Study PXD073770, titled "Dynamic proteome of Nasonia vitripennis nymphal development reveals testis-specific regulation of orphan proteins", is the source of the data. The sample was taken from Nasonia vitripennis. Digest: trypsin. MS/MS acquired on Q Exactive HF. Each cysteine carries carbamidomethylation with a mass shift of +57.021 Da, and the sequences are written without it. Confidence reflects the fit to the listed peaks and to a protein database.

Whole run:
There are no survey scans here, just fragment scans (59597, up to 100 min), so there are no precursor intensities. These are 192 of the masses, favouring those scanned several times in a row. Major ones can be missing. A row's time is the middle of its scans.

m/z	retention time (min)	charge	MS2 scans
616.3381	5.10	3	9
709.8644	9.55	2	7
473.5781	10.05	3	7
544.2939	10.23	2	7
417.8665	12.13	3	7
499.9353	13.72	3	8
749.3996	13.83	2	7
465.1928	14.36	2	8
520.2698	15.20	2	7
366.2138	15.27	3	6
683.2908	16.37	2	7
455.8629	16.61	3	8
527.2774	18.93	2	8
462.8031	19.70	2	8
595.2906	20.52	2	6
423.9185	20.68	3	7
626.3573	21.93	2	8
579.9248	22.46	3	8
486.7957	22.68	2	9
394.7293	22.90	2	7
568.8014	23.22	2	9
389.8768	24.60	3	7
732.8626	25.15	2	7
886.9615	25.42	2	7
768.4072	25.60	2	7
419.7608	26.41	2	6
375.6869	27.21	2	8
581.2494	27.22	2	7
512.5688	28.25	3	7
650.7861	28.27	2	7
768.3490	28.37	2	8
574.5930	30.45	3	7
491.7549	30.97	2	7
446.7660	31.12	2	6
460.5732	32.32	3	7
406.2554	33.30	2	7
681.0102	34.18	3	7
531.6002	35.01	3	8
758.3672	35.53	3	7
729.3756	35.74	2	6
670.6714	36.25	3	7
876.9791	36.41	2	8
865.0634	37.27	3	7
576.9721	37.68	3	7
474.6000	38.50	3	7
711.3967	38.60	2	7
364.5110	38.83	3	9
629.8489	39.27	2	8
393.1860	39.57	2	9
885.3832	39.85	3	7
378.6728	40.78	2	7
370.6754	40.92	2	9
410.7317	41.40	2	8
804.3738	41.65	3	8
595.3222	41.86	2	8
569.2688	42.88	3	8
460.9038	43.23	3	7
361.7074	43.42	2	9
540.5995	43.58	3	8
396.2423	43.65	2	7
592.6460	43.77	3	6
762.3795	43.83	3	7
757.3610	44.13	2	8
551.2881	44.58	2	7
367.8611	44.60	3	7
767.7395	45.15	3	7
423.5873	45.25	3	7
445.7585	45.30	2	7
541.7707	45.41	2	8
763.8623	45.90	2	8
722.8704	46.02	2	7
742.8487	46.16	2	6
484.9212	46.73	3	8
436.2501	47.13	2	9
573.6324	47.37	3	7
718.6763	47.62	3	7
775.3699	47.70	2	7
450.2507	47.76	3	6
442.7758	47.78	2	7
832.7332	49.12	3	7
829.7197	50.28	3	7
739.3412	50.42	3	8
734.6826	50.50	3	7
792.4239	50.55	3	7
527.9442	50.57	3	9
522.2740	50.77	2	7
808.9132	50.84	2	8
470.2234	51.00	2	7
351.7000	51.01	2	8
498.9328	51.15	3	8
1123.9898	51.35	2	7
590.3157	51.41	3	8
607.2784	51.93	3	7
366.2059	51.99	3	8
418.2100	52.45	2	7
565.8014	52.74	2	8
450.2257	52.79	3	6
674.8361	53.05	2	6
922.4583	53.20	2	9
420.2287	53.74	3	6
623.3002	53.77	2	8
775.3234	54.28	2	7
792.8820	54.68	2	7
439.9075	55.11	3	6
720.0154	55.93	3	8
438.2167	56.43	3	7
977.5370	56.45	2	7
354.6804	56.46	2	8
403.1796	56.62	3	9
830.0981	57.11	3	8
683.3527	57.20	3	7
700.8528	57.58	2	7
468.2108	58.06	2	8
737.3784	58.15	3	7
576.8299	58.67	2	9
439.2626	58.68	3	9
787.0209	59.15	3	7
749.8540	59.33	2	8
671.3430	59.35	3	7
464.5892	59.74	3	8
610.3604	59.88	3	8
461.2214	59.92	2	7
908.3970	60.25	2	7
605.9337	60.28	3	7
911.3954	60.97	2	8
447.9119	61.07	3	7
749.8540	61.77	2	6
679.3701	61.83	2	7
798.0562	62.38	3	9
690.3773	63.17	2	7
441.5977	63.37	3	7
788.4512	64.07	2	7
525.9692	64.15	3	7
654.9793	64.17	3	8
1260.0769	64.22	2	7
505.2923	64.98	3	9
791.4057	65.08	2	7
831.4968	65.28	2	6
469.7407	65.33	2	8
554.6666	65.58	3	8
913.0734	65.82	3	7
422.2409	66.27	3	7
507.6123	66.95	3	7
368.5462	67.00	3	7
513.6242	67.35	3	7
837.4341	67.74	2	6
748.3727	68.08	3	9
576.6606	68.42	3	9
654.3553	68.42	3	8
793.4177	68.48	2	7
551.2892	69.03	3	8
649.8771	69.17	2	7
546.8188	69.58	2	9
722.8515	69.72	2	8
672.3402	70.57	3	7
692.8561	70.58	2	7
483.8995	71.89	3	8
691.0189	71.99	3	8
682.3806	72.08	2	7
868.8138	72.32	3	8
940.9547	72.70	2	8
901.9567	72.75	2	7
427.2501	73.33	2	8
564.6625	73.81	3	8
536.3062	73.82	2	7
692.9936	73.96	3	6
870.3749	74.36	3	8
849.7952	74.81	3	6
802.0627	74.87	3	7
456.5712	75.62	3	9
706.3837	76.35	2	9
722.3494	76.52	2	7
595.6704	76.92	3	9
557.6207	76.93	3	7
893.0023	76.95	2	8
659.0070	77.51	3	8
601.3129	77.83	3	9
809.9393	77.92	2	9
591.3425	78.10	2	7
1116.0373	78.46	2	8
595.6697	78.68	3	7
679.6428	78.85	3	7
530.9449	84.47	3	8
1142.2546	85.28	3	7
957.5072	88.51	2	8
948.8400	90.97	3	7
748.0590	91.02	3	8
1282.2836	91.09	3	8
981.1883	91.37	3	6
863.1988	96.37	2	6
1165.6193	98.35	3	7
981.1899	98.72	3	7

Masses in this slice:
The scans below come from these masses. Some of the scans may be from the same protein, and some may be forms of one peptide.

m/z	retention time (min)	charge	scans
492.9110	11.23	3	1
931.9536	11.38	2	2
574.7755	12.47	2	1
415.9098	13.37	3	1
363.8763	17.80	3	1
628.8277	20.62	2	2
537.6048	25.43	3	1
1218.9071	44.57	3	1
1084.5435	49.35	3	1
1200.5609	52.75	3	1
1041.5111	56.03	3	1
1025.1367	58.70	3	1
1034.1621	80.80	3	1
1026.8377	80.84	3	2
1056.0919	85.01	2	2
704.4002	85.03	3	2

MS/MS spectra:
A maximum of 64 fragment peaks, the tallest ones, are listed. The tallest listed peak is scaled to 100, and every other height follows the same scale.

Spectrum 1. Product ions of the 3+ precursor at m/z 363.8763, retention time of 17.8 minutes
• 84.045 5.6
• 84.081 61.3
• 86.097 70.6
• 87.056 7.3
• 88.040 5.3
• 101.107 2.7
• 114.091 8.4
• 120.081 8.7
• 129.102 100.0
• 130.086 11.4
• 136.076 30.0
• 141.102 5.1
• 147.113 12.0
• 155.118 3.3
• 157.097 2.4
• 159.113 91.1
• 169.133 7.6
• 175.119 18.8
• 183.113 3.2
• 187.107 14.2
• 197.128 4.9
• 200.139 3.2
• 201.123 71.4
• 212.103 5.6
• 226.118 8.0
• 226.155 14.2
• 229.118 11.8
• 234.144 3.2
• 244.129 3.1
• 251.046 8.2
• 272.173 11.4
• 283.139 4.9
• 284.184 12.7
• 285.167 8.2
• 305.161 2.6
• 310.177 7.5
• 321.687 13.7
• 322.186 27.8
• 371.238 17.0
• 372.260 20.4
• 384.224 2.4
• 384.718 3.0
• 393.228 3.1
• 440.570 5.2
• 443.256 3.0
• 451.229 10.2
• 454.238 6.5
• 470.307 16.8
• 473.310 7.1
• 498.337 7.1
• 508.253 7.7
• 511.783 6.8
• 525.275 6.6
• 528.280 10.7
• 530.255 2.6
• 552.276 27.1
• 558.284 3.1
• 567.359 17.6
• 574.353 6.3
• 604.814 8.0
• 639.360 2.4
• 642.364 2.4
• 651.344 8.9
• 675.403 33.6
Interpretation: SVDITTTPKK, 99%
Identified fragments: immonium K-NH3 (84.08); immonium L/I (86.10); immonium D (88.04); immonium K (101.11); y1-H2O (129.10); y1-NH3 (130.09); y1 (147.11); a2 (159.11); b2 (187.11); y3 (372.26); y8-H2O++ (443.26); y4 (473.31); y5 (574.35); y6 (675.40)
Further peaks fit a co-eluting peptide: KNPNAPVVPR, charge 3, m/z 364.55; its peaks: y1 (175.12); y2 (272.17); y3 (371.24); b4 (454.24); y4 (470.31); b5 (525.28); y5 (567.36)

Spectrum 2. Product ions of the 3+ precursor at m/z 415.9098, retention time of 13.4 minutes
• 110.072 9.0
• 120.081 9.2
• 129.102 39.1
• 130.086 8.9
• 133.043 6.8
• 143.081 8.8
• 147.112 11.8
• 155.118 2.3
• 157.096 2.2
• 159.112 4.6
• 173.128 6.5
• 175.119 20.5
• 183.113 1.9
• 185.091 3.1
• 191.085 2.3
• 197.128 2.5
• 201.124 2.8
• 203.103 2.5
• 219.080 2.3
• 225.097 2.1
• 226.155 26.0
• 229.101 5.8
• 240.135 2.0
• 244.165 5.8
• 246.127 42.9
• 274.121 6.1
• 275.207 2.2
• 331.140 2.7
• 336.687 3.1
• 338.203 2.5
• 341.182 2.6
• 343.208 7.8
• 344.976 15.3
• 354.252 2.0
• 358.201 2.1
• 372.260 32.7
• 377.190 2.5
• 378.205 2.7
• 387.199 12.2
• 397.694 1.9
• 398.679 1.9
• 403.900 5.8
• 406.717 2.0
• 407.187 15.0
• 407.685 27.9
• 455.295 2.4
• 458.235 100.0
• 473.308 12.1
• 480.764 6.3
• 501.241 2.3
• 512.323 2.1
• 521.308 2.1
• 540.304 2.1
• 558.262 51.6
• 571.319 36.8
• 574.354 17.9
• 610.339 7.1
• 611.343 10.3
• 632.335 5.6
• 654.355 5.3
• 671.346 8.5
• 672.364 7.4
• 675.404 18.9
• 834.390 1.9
Relative to scan 1, the neutral mass is about 156.10 Da heavier. The peaks in common include scan 1's y1, y3, y4, y5 and y6. Moved by the same mass: that scan's b2 to 343.21 (b3 here).
Interpretation: RSVDITTTPKK, 99%
Identified fragments: y1-H2O (129.10); y1-NH3 (130.09); y1 (147.11); y2 (275.21); b6++ (336.69); y6++ (338.20); b3 (343.21); y3-H2O (354.25); y3 (372.26); b7-H2O++ (378.21); y4-H2O (455.30); b4 (458.24); y4 (473.31); b5 (571.32); y5 (574.35); b6-H2O (654.36); b6 (672.36); y6 (675.40)

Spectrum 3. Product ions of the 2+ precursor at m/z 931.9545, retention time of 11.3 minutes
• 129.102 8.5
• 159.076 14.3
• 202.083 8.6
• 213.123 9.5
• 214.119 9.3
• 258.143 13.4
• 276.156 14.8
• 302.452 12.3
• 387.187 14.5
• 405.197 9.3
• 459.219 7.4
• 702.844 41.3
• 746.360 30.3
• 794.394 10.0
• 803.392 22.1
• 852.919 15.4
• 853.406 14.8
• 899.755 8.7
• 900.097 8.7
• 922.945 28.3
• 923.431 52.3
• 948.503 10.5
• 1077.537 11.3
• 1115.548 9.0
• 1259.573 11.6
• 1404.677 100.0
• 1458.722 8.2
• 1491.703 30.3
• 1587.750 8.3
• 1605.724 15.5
Interpretation: SAVNSPTEESKEAKEEK, 99%
Identified fragments: y1-H2O (129.10); b2 (159.08); int(NS) (202.08); int(VN) (214.12); b3 (258.14); y2 (276.16); y3-H2O (387.19); y3 (405.20); b5 (459.22); y12++ (702.84); y13++ (746.36); y14++ (803.39); y15++ (852.92); p-H2O++ (922.95); p-NH3++ (923.43); y8 (948.50); y9 (1077.54); b12 (1259.57); y12 (1404.68); b14 (1458.72); y13 (1491.70); b15 (1587.75)

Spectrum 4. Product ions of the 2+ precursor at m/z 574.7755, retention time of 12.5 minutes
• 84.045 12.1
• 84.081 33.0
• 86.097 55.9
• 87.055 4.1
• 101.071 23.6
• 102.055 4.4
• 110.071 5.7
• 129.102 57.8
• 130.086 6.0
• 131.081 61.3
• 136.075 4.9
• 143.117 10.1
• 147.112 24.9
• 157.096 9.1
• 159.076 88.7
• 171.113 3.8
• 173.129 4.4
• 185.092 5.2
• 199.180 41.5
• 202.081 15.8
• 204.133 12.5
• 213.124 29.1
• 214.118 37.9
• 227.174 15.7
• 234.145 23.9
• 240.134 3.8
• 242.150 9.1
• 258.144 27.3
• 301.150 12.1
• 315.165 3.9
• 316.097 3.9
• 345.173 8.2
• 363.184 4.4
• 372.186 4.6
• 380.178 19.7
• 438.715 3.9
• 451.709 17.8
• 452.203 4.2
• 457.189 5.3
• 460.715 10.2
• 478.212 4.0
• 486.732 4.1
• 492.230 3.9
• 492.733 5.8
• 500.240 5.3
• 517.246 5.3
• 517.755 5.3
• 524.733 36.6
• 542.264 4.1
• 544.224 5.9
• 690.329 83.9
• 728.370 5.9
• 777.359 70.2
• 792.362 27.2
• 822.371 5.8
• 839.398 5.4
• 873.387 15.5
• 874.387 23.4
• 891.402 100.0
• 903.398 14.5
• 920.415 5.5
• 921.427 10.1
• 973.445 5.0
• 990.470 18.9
Relative to scan 3, the neutral mass is about 714.36 Da lighter. Recurring here: that scan's b2 and b3. Moved by the same mass: scan 3's y8 to 234.15 (y2 here), y9 to 363.18 (y3 here), y12 to 690.33 (y6 here), y13 to 777.36 (y7 here).
Interpretation: SAVNSPTEESK, 99%
Identified fragments: immonium E-H2O (84.05); immonium K-NH3 (84.08); immonium N (87.06); immonium E (102.06); y1-H2O (129.10); y1-NH3 (130.09); a2 (131.08); int(AV-CO) (143.12); y1 (147.11); int(SP-CO) (157.10); b2 (159.08); int(AV) (171.11); int(SP) (185.09); int(NS) (202.08); int(VN) (214.12); y2 (234.15); b3-H2O (240.13); b3 (258.14); int(VNS) (301.15); y3-H2O (345.17); y3 (363.18); b4 (372.19); y7-H2O++ (380.18); int(PTEE) (457.19); y9-H2O++ (486.73); y4 (492.23); int(PTEES) (544.22); y6 (690.33); y7 (777.36); y8-H2O (873.39); y8 (891.40); y9-NH3 (973.45); y9 (990.47)

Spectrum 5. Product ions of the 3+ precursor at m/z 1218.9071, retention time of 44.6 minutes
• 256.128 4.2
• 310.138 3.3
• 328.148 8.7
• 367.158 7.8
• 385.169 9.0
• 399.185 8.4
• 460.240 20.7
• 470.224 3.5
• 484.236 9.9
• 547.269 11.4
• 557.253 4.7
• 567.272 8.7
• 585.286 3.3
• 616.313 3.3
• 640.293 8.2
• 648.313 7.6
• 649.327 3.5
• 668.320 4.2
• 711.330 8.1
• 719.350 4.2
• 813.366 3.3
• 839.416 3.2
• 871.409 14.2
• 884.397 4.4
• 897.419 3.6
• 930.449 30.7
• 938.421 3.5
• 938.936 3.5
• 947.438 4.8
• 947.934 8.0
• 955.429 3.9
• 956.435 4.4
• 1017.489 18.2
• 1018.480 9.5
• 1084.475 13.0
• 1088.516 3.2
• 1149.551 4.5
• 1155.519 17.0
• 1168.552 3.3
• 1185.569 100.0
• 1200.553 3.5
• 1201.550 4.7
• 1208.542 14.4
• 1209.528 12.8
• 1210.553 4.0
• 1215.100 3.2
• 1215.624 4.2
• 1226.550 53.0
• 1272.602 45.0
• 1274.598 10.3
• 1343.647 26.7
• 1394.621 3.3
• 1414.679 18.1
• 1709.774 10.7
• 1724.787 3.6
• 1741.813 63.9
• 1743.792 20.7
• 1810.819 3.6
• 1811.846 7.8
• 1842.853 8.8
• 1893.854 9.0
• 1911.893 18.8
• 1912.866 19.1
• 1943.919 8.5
Interpretation: EEEKPAEAAEAAPASEVTTPTEAASPASPNATSPDTK selected as M+2, 99%
Identified fragments: int(PAS) (256.13); int(PTE-H2O) (310.14); int(PTE) (328.15); int(PASE) (385.17); int(PTEA) (399.19); y4 (460.24); int(PTEAA) (470.22); int(EEKP) (484.24); y5 (547.27); int(PTEAAS) (557.25); int(PASEVT) (585.29); y6 (648.31); y7 (719.35); b7 (813.37); y18++ (871.41); b8 (884.40); b18-NH3++ (897.42); y9 (930.45); b9-NH3 (938.42); b19-H2O++ (947.44); b19-NH3++ (947.93); b9 (955.43); b19++ (956.44); y10 (1017.49); b10 (1084.48); y11 (1088.52); b11 (1155.52); y12-NH3 (1168.55); y12 (1185.57); b12-H2O (1208.54); b12-NH3 (1209.53); b12 (1226.55); y13 (1272.60); b26-NH3++ (1274.60); y14 (1343.65); b14 (1394.62); y15 (1414.68); b17 (1709.77); y18-NH3 (1724.79); y18 (1741.81); b18 (1810.82); y19 (1842.85); b19-H2O (1893.85); b19 (1911.89); y20 (1943.92)

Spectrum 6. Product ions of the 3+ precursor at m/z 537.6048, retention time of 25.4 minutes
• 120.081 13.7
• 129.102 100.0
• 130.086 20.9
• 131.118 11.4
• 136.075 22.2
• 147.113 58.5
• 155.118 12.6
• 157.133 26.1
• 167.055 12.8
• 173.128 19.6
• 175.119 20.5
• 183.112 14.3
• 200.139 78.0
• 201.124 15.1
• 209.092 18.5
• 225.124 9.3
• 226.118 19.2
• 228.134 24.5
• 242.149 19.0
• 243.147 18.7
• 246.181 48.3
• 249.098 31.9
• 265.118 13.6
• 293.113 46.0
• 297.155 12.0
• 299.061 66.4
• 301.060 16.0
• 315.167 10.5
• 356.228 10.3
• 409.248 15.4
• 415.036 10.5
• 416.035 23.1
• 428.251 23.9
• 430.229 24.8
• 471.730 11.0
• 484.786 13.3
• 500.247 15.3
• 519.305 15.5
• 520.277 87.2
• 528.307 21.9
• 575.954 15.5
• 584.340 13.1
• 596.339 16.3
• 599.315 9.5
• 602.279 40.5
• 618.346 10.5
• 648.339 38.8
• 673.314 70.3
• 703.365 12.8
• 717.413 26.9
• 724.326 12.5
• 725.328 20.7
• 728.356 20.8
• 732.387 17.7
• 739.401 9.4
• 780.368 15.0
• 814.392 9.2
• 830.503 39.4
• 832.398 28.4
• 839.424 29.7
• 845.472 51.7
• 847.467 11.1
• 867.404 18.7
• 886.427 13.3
Interpretation: KEGIPAEGGVAGDGPEK, 99%
Identified fragments: y1-H2O (129.10); y1-NH3 (130.09); y1 (147.11); int(GVA) (228.13); b3-H2O (297.16); b3 (315.17); b4 (428.25); y4 (430.23); b6 (596.34); y6 (602.28); y7 (673.31); b9 (839.42); y10 (886.43)
Further peaks fit a co-eluting peptide: NKLVEQITK, charge 2, m/z 536.82; its peaks: b2 (243.15); b3 (356.23); b5 (584.34); y5 (618.35); y6 (717.41); y7 (830.50)

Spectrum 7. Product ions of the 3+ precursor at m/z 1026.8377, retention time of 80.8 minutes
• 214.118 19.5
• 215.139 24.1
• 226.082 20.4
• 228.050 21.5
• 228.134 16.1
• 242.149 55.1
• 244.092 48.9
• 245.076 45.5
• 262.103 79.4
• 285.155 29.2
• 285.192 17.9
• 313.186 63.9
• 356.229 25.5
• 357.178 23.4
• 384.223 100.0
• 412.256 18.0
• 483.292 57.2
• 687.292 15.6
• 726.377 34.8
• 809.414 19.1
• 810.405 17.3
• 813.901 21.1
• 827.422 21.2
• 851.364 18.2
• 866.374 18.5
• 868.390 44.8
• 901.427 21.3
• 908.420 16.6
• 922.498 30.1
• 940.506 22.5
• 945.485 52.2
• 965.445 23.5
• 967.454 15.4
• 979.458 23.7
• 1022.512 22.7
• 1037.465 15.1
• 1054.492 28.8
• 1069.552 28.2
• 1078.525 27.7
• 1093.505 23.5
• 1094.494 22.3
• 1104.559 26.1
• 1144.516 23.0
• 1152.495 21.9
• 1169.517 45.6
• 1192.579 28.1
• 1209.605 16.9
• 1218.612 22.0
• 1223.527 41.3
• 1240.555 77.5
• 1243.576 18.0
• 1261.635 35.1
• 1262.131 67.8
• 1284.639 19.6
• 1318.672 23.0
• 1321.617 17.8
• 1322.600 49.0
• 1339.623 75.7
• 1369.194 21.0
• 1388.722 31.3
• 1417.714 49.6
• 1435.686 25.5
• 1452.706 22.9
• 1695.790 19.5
Interpretation: AVAAAVNETIESAGVNEIVADSVHQNNLNE, 99%
Identified fragments: int(VN) (214.12); int(TI) (215.14); int(NL) (228.13); b3 (242.15); y2-H2O (244.09); y2-NH3 (245.08); y2 (262.10); int(AVN) (285.16); a4 (285.19); b4 (313.19); a5 (356.23); y3-H2O (357.18); b5 (384.22); b6 (483.29); b8 (726.38); b9-H2O (809.41); b9-NH3 (810.41); b9 (827.42); y7-NH3 (851.36); y7 (868.39); b10-H2O (922.50); b10 (940.51); y8 (967.45); y9-NH3 (1037.47); y9 (1054.49); b11 (1069.55); y10-NH3 (1152.50); y10 (1169.52); b13-H2O (1209.61); y11-NH3 (1223.53); y11 (1240.56); b14 (1284.64); y12-H2O (1321.62); y12-NH3 (1322.60); y12 (1339.62); y13-NH3 (1435.69); y13 (1452.71); y15 (1695.79)

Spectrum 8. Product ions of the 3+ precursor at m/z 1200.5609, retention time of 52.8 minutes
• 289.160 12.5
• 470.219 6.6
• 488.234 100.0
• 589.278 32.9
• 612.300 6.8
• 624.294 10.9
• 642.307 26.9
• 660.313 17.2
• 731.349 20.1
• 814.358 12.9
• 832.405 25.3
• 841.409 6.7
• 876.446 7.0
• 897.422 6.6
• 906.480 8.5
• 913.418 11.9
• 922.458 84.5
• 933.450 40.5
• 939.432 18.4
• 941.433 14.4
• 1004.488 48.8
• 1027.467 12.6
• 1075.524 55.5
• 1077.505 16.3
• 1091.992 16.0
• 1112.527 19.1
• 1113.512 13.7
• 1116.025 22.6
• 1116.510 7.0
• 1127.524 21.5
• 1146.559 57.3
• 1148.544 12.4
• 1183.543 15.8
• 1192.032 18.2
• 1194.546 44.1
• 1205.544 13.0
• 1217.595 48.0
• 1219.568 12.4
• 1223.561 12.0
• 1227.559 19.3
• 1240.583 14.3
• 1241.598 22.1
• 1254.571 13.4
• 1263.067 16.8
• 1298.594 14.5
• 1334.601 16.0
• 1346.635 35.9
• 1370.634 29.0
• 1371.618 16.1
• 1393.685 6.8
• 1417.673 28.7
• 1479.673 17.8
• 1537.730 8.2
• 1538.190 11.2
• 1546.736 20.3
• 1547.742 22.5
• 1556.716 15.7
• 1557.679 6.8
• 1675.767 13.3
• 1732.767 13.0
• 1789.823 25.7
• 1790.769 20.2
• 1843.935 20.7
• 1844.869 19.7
Interpretation: EATPKN[Deamidated]GDVAKEEPLTEGGEEAEAAAATTAATPEDK, 90%
Identified fragments: y4-H2O (470.22); y4 (488.23); y5 (589.28); b12-H2O++ (612.30); b6-H2O (624.29); b6 (642.31); y6 (660.31); y7 (731.35); b8 (814.36); y8 (832.41); b16++ (841.41); b17-NH3++ (897.42); b9 (913.42); y9 (933.45); y10 (1004.49); b20++ (1027.47); y11 (1075.52); b21++ (1091.99); b22++ (1127.52); y12 (1146.56); b23-NH3++ (1183.54); b23++ (1192.03); p-H2O+++ (1194.55); y13 (1217.60); b24++ (1227.56); b12 (1241.60); b25-NH3++ (1254.57); b25++ (1263.07); b26++ (1298.59); y14 (1346.64); b13 (1370.63); y28++ (1393.69); y15 (1417.67); y30++ (1479.67); y16 (1546.74); b32-H2O++ (1547.74); b32++ (1556.72); y17 (1675.77); y18 (1732.77); y19 (1789.82)

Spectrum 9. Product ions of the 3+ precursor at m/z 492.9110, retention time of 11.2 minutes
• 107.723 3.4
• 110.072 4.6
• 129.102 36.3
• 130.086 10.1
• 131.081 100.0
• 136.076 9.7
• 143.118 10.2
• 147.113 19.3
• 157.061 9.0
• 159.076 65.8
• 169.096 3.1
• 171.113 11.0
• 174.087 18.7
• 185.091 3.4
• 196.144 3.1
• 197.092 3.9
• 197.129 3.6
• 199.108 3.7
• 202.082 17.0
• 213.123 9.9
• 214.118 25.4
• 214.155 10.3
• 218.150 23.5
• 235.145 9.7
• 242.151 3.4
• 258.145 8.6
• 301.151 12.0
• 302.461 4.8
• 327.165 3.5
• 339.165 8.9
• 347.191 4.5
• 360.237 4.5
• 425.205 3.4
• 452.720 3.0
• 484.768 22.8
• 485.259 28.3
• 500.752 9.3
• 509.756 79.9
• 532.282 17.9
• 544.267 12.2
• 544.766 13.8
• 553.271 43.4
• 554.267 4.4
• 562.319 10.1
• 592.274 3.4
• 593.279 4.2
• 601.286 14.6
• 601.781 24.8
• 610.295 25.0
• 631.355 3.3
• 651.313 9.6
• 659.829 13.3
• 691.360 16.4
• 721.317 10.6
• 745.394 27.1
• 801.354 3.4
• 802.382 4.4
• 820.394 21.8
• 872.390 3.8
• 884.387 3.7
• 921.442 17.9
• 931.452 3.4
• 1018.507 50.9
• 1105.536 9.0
Relative to scan 4, this peptide measures about 328.17 Da heavier. Recurring here: scan 4's b2, b3 and y1. Moved by the same mass: that scan's y2 to 562.32 (y5 here), y3 to 691.36 (y6 here), y4 to 820.39 (y7 here), y6 to 1018.51 (y9 here), y7 to 1105.54 (y10 here).
Interpretation: SAVNSPTEESKEAK, 99%
Identified fragments: y1-H2O (129.10); y1-NH3 (130.09); a2 (131.08); int(AV-CO) (143.12); y1 (147.11); b2 (159.08); int(AV) (171.11); int(NS-CO) (174.09); int(SP) (185.09); int(PT) (199.11); int(NS) (202.08); int(VN) (214.12); y2 (218.15); b3 (258.15); int(VNS) (301.15); y3 (347.19); y8-NH3++ (452.72); y9-H2O++ (500.75); y9++ (509.76); y10-H2O++ (544.27); y10-NH3++ (544.77); y10++ (553.27); y5 (562.32); y11-H2O++ (601.29); y11-NH3++ (601.78); y11++ (610.30); y12-NH3++ (651.31); y12++ (659.83); y6 (691.36); y7-H2O (802.38); y7 (820.39); y8 (921.44); y9 (1018.51); y10 (1105.54)

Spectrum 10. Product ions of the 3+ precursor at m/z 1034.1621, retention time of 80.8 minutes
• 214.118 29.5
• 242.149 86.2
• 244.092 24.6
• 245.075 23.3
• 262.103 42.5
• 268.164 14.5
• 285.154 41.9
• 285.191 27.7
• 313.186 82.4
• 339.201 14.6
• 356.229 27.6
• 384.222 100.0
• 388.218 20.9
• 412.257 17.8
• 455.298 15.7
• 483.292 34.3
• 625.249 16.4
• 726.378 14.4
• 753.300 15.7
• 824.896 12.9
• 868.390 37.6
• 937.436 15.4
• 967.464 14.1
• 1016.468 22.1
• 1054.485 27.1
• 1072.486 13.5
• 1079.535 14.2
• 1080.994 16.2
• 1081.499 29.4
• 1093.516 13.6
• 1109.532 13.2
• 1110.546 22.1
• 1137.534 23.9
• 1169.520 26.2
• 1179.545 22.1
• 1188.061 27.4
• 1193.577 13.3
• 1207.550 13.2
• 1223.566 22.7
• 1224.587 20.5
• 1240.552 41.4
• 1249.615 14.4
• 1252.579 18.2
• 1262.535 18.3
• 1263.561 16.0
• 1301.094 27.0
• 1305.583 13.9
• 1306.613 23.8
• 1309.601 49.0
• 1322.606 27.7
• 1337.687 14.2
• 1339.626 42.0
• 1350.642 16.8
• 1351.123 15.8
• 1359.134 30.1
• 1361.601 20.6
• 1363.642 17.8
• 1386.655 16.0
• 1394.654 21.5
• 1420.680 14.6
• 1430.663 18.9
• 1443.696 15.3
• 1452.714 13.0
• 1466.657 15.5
Interpretation: no confident match

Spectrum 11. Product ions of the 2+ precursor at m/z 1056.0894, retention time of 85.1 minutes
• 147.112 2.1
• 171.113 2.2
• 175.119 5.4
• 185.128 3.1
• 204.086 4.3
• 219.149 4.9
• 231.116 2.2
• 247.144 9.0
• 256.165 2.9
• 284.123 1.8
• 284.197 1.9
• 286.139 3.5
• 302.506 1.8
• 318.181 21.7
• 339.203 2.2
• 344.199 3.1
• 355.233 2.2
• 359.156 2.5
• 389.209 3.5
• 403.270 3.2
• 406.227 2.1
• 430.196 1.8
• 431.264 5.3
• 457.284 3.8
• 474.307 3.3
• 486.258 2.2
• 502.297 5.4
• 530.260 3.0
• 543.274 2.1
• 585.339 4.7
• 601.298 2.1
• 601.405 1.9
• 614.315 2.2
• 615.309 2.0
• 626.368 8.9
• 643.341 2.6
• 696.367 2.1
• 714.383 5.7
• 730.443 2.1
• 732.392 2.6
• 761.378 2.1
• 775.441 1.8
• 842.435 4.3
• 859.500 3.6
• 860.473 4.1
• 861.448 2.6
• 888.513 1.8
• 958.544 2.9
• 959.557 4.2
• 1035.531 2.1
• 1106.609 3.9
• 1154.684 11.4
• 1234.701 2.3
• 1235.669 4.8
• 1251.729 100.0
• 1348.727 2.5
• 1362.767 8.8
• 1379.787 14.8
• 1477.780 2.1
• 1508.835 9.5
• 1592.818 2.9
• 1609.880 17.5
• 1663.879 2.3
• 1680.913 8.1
Interpretation: FVALATEQPPVVEEVLTIR, 99%
Identified fragments: int(VA) (171.11); y1 (175.12); int(AL) (185.13); a2 (219.15); b2 (247.14); int(ALA) (256.17); int(VAL) (284.20); b3 (318.18); int(VALA) (355.23); int(TEQ) (359.16); a4 (403.27); int(ATEQ) (430.20); b4 (431.26); a5 (474.31); b5 (502.30); b6-H2O (585.34); y5 (601.41); y11++ (626.37); b7-H2O (714.38); y6 (730.44); b7 (732.39); b8-H2O (842.44); y10 (1154.68); b12-NH3 (1235.67); y11 (1251.73); y12-NH3 (1362.77); y12 (1379.79); y13 (1508.84); b15-NH3 (1592.82); y14 (1609.88); y15-NH3 (1663.88); y15 (1680.91)
Further peaks fit a co-eluting peptide: VTTM[Oxidation]DAELEFAIQQITTGK, charge 2, m/z 1056.53; its peaks: y1 (147.11); y4 (406.23); y8 (888.51); y9 (959.56); y13 (1477.78)

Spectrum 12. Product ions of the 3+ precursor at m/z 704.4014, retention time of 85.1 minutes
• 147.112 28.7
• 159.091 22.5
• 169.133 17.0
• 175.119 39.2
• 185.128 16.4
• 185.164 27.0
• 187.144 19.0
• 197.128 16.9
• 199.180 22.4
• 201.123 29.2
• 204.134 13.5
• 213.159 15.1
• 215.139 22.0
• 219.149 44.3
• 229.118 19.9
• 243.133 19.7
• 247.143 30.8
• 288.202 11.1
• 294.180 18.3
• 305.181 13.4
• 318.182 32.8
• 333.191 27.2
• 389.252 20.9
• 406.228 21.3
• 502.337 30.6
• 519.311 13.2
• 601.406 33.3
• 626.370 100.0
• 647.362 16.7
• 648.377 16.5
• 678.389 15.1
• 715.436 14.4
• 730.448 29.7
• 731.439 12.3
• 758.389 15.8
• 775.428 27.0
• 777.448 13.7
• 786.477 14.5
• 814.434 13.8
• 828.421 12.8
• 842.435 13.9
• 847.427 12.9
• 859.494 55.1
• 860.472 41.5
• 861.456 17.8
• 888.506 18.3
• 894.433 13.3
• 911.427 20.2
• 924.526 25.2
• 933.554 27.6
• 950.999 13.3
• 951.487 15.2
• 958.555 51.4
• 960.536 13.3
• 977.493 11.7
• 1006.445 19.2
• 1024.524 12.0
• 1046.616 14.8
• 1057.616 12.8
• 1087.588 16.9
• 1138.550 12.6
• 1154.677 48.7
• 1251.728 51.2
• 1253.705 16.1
Same neutral mass as scan 11, at another charge and at about the same time. Shared peaks include that scan's b2, b3, y1, y5, y6, y10, y11 and y11++.
Interpretation: FVALATEQPPVVEEVLTIR, 90%
Identified fragments: int(PV-CO) (169.13); y1 (175.12); int(AL) (185.13); int(VL-CO) (185.16); int(LT-CO) (187.14); int(PV) (197.13); int(VL) (213.16); int(LT) (215.14); a2 (219.15); int(VE) (229.12); b2 (247.14); y2 (288.20); int(PPV) (294.18); b3 (318.18); y3 (389.25); y4 (502.34); y5 (601.41); y11++ (626.37); y6 (730.45); b8-H2O (842.44); y7 (859.49); y16-H2O++ (888.51); y17-NH3++ (924.53); y8 (958.56); y9 (1057.62); y10 (1154.68); y11 (1251.73)
Further peaks fit a co-eluting peptide: VTTM[Oxidation]DAELEFAIQQITTGK, charge 3, m/z 704.69; its peaks: y1 (147.11); b2 (201.12); y2 (204.13); y3 (305.18); y4 (406.23); y5 (519.31); y7 (775.43); b9 (1006.45)

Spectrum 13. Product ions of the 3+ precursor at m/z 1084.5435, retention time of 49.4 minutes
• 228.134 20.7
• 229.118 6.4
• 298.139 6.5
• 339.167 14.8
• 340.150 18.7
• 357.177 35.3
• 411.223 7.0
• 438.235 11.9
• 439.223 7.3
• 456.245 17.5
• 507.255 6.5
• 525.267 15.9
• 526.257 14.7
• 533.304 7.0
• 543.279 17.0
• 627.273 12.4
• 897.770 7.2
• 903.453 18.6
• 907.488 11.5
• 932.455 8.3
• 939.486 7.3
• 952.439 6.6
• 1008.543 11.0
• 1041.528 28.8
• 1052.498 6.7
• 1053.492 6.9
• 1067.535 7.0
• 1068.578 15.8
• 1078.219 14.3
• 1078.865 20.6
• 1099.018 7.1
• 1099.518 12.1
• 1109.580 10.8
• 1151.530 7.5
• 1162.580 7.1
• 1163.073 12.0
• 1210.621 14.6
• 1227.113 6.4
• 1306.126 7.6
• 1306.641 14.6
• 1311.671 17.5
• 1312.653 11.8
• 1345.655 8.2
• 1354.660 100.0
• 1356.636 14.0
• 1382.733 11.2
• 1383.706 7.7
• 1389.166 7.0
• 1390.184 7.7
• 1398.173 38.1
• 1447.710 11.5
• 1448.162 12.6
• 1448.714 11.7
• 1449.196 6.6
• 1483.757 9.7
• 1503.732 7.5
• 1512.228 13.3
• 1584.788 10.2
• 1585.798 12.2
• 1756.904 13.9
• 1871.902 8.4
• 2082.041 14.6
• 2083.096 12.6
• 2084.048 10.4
Interpretation: QVEVSPGTENQPIDTATTATTTTSSSITERK selected as M+1, 99%
Identified fragments: b2 (228.13); int(VE) (229.12); b3-H2O (339.17); b3-NH3 (340.15); b3 (357.18); b4-H2O (438.24); b4-NH3 (439.22); b4 (456.25); b5-H2O (525.27); b5-NH3 (526.26); y4 (533.30); b5 (543.28); int(PGTENQ) (627.27); y8 (907.49); y9 (1008.54); y20++ (1041.53); p-H2O+++ (1078.22); y10 (1109.58); b11-H2O (1151.53); y22++ (1162.58); y22++ isotope (1163.07); y11 (1210.62); y23++ (1227.11); y25++ (1306.13); y12 (1311.67); y26-H2O++ (1345.66); y26++ (1354.66); y13 (1382.73); y27-H2O++ (1389.17); y27++ (1398.17); y28++ (1447.71); y14 (1483.76); y29-NH3++ (1503.73); y29++ (1512.23); y15 (1584.79); y15 isotope (1585.80); y17 (1756.90); y18 (1871.90); y20 (2082.04)

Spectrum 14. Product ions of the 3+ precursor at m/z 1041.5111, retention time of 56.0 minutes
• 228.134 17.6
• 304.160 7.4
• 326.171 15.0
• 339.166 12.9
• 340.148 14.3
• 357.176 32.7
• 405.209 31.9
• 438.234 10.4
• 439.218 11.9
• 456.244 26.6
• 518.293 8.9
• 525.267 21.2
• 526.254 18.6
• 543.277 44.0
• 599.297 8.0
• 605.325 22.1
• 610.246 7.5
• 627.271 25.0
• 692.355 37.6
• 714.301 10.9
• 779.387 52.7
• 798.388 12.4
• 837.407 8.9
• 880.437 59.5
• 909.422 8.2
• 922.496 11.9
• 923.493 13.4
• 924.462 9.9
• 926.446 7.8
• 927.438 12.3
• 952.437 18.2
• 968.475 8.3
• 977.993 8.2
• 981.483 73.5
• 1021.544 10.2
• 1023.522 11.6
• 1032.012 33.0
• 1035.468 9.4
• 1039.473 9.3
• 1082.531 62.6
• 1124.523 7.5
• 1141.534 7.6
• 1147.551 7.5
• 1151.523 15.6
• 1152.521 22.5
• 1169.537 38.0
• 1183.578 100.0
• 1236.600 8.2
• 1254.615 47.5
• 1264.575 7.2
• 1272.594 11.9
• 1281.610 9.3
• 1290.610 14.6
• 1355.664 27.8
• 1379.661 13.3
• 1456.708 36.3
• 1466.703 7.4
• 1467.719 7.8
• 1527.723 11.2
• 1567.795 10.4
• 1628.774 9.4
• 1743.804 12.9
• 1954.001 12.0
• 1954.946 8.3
Interpretation: QVEVSPGTENQPIDTATTATTTTSSSITER, 90%
Identified fragments: b2 (228.13); y2 (304.16); int(PID) (326.17); b3-H2O (339.17); b3-NH3 (340.15); b3 (357.18); y3 (405.21); b4-H2O (438.23); b4-NH3 (439.22); b4 (456.24); y4 (518.29); b5-H2O (525.27); b5-NH3 (526.25); b5 (543.28); y5 (605.33); int(PGTENQ) (627.27); y6 (692.36); y7 (779.39); b8 (798.39); y8 (880.44); b9-H2O (909.42); b9 (927.44); y19-H2O++ (968.48); y9 (981.48); y10 (1082.53); b11-H2O (1151.52); b11-NH3 (1152.52); b11 (1169.54); y11 (1183.58); y12-H2O (1236.60); y12 (1254.62); y25-H2O++ (1281.61); y25++ (1290.61); y13 (1355.66); b13 (1379.66); y14 (1456.71); y16 (1628.77); y17 (1743.80)

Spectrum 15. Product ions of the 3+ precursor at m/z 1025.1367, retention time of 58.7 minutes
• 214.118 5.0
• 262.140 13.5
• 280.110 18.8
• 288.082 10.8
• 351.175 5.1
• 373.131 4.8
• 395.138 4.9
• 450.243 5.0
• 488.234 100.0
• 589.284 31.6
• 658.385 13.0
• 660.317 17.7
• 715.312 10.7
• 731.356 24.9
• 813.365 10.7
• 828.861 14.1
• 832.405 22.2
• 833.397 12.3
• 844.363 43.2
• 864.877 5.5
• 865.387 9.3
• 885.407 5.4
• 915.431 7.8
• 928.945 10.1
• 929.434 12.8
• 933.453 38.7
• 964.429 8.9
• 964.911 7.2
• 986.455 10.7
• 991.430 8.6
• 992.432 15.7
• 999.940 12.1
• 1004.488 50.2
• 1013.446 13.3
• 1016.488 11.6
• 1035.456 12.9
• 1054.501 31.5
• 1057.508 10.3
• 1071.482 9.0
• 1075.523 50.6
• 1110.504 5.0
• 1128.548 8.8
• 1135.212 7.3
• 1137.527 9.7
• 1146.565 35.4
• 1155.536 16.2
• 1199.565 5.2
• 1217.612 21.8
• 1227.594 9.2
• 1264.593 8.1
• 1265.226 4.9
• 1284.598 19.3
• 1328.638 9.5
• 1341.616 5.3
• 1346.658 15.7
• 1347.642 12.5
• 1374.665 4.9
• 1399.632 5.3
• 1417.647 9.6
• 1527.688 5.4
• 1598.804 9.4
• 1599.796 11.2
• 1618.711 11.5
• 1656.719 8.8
Compared with scan 8, the neutral mass is about 526.27 Da lighter. Recurring here: scan 8's y7, y8, y9, y10, y11, y12, y13 and y14. Shifted by that mass, divided by the ion's charge: that scan's b8 to 288.08 (b3 here), b13 to 844.36 (b8 here), b21++ to 828.86 (b16++ here), b24++ to 964.43 (b19++ here), b25++ to 999.94 (b20++ here).
Interpretation: N[Deamidated]GDVAKEEPLTEGGEEAEAAAATTAATPEDK, 95%
Identified fragments: int(AAA) (214.12); y2 (262.14); b3 (288.08); y4 (488.23); y5 (589.28); y6 (660.32); y7 (731.36); b16++ (828.86); y8 (832.41); b8 (844.36); y9-H2O (915.43); y9 (933.45); b19++ (964.43); b20-NH3++ (991.43); b20++ (999.94); y10 (1004.49); b21++ (1035.46); b10 (1054.50); y11-H2O (1057.51); y11 (1075.52); y12-H2O (1128.55); b11-H2O (1137.53); y12 (1146.57); b11 (1155.54); y13 (1217.61); b12 (1284.60); y14-H2O (1328.64); b13 (1341.62); y14 (1346.66); b15 (1527.69); b16 (1656.72)

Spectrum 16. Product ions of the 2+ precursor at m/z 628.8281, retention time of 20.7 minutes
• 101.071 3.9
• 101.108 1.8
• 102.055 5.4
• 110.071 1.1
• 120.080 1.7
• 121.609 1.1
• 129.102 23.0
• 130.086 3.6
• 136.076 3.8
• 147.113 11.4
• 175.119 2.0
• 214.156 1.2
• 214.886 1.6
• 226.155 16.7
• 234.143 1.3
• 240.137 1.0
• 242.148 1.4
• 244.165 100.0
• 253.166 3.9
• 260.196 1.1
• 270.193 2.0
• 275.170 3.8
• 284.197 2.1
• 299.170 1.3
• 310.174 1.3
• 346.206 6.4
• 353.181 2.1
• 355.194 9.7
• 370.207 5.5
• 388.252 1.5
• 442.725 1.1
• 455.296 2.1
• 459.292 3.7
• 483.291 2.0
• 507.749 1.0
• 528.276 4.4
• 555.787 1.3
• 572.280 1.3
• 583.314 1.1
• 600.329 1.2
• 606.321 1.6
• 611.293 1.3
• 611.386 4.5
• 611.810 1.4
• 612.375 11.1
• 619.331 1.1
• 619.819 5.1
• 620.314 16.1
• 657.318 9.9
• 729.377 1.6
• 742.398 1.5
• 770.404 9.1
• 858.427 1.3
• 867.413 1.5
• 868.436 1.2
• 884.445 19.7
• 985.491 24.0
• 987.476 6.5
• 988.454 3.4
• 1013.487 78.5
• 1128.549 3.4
Interpretation: LREEELNEPK, 99%
Identified fragments: immonium K (101.11); immonium E (102.06); y1-H2O (129.10); y1-NH3 (130.09); y1 (147.11); y2-H2O (226.16); y2 (244.17); b2-NH3 (253.17); b2 (270.19); y3-H2O (355.19); b7++ (442.73); b4 (528.28); y9++ (572.28); y5-NH3 (583.31); y5 (600.33); p-H2O++ (619.82); p-NH3++ (620.31); b5 (657.32); y6 (729.38); b6 (770.40); y7 (858.43); b7-NH3 (867.41); b7 (884.45); a8 (985.49); b8 (1013.49)

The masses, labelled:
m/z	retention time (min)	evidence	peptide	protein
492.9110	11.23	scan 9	SAVNSPTEESKEAK	Uncharacterized protein (A0A7M7G403)
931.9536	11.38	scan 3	SAVNSPTEESKEAKEEK	Uncharacterized protein (A0A7M7G403)
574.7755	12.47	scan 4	SAVNSPTEESK	Uncharacterized protein (A0A7M7G403)
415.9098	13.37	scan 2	RSVDITTTPKK	Uncharacterized protein (A0A7M7G403)
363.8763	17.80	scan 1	SVDITTTPKK	Uncharacterized protein (A0A7M7G403)
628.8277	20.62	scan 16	LREEELNEPK	Uncharacterized protein (A0A7M7G403)
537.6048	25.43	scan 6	KEGIPAEGGVAGDGPEK	Uncharacterized protein (A0A7M7G403)
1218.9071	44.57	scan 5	EEEKPAEAAEAAPASEVTTPTEAASPASPNATSPDTK selected as M+2	Uncharacterized protein (A0A7M7G403)
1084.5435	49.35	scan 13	QVEVSPGTENQPIDTATTATTTTSSSITERK selected as M+1	Uncharacterized protein (A0A7M7G403)
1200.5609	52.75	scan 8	EATPKN[Deamidated]GDVAKEEPLTEGGEEAEAAAATTAATPEDK	Uncharacterized protein (A0A7M7G403)
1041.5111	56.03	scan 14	QVEVSPGTENQPIDTATTATTTTSSSITER	Uncharacterized protein (A0A7M7G403)
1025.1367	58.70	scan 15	N[Deamidated]GDVAKEEPLTEGGEEAEAAAATTAATPEDK	Uncharacterized protein (A0A7M7G403)
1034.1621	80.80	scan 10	unassigned	-
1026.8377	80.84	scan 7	AVAAAVNETIESAGVNEIVADSVHQNNLNE	Uncharacterized protein (A0A7M7G403)
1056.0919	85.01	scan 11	FVALATEQPPVVEEVLTIR	Uncharacterized protein (A0A7M7G403)
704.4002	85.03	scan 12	FVALATEQPPVVEEVLTIR	Uncharacterized protein (A0A7M7G403)

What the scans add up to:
- Scans 1, 2, 3, 4, 5, 6, 7, 8, 9, 11, 12, 13, 14, 15 and 16: 14 peptides of Uncharacterized protein (100119412, A0A7M7G403). These scans cover residues 8-34, 105-141, 171-223, 276-306, 375-403 and 711-740 of its 740 residues.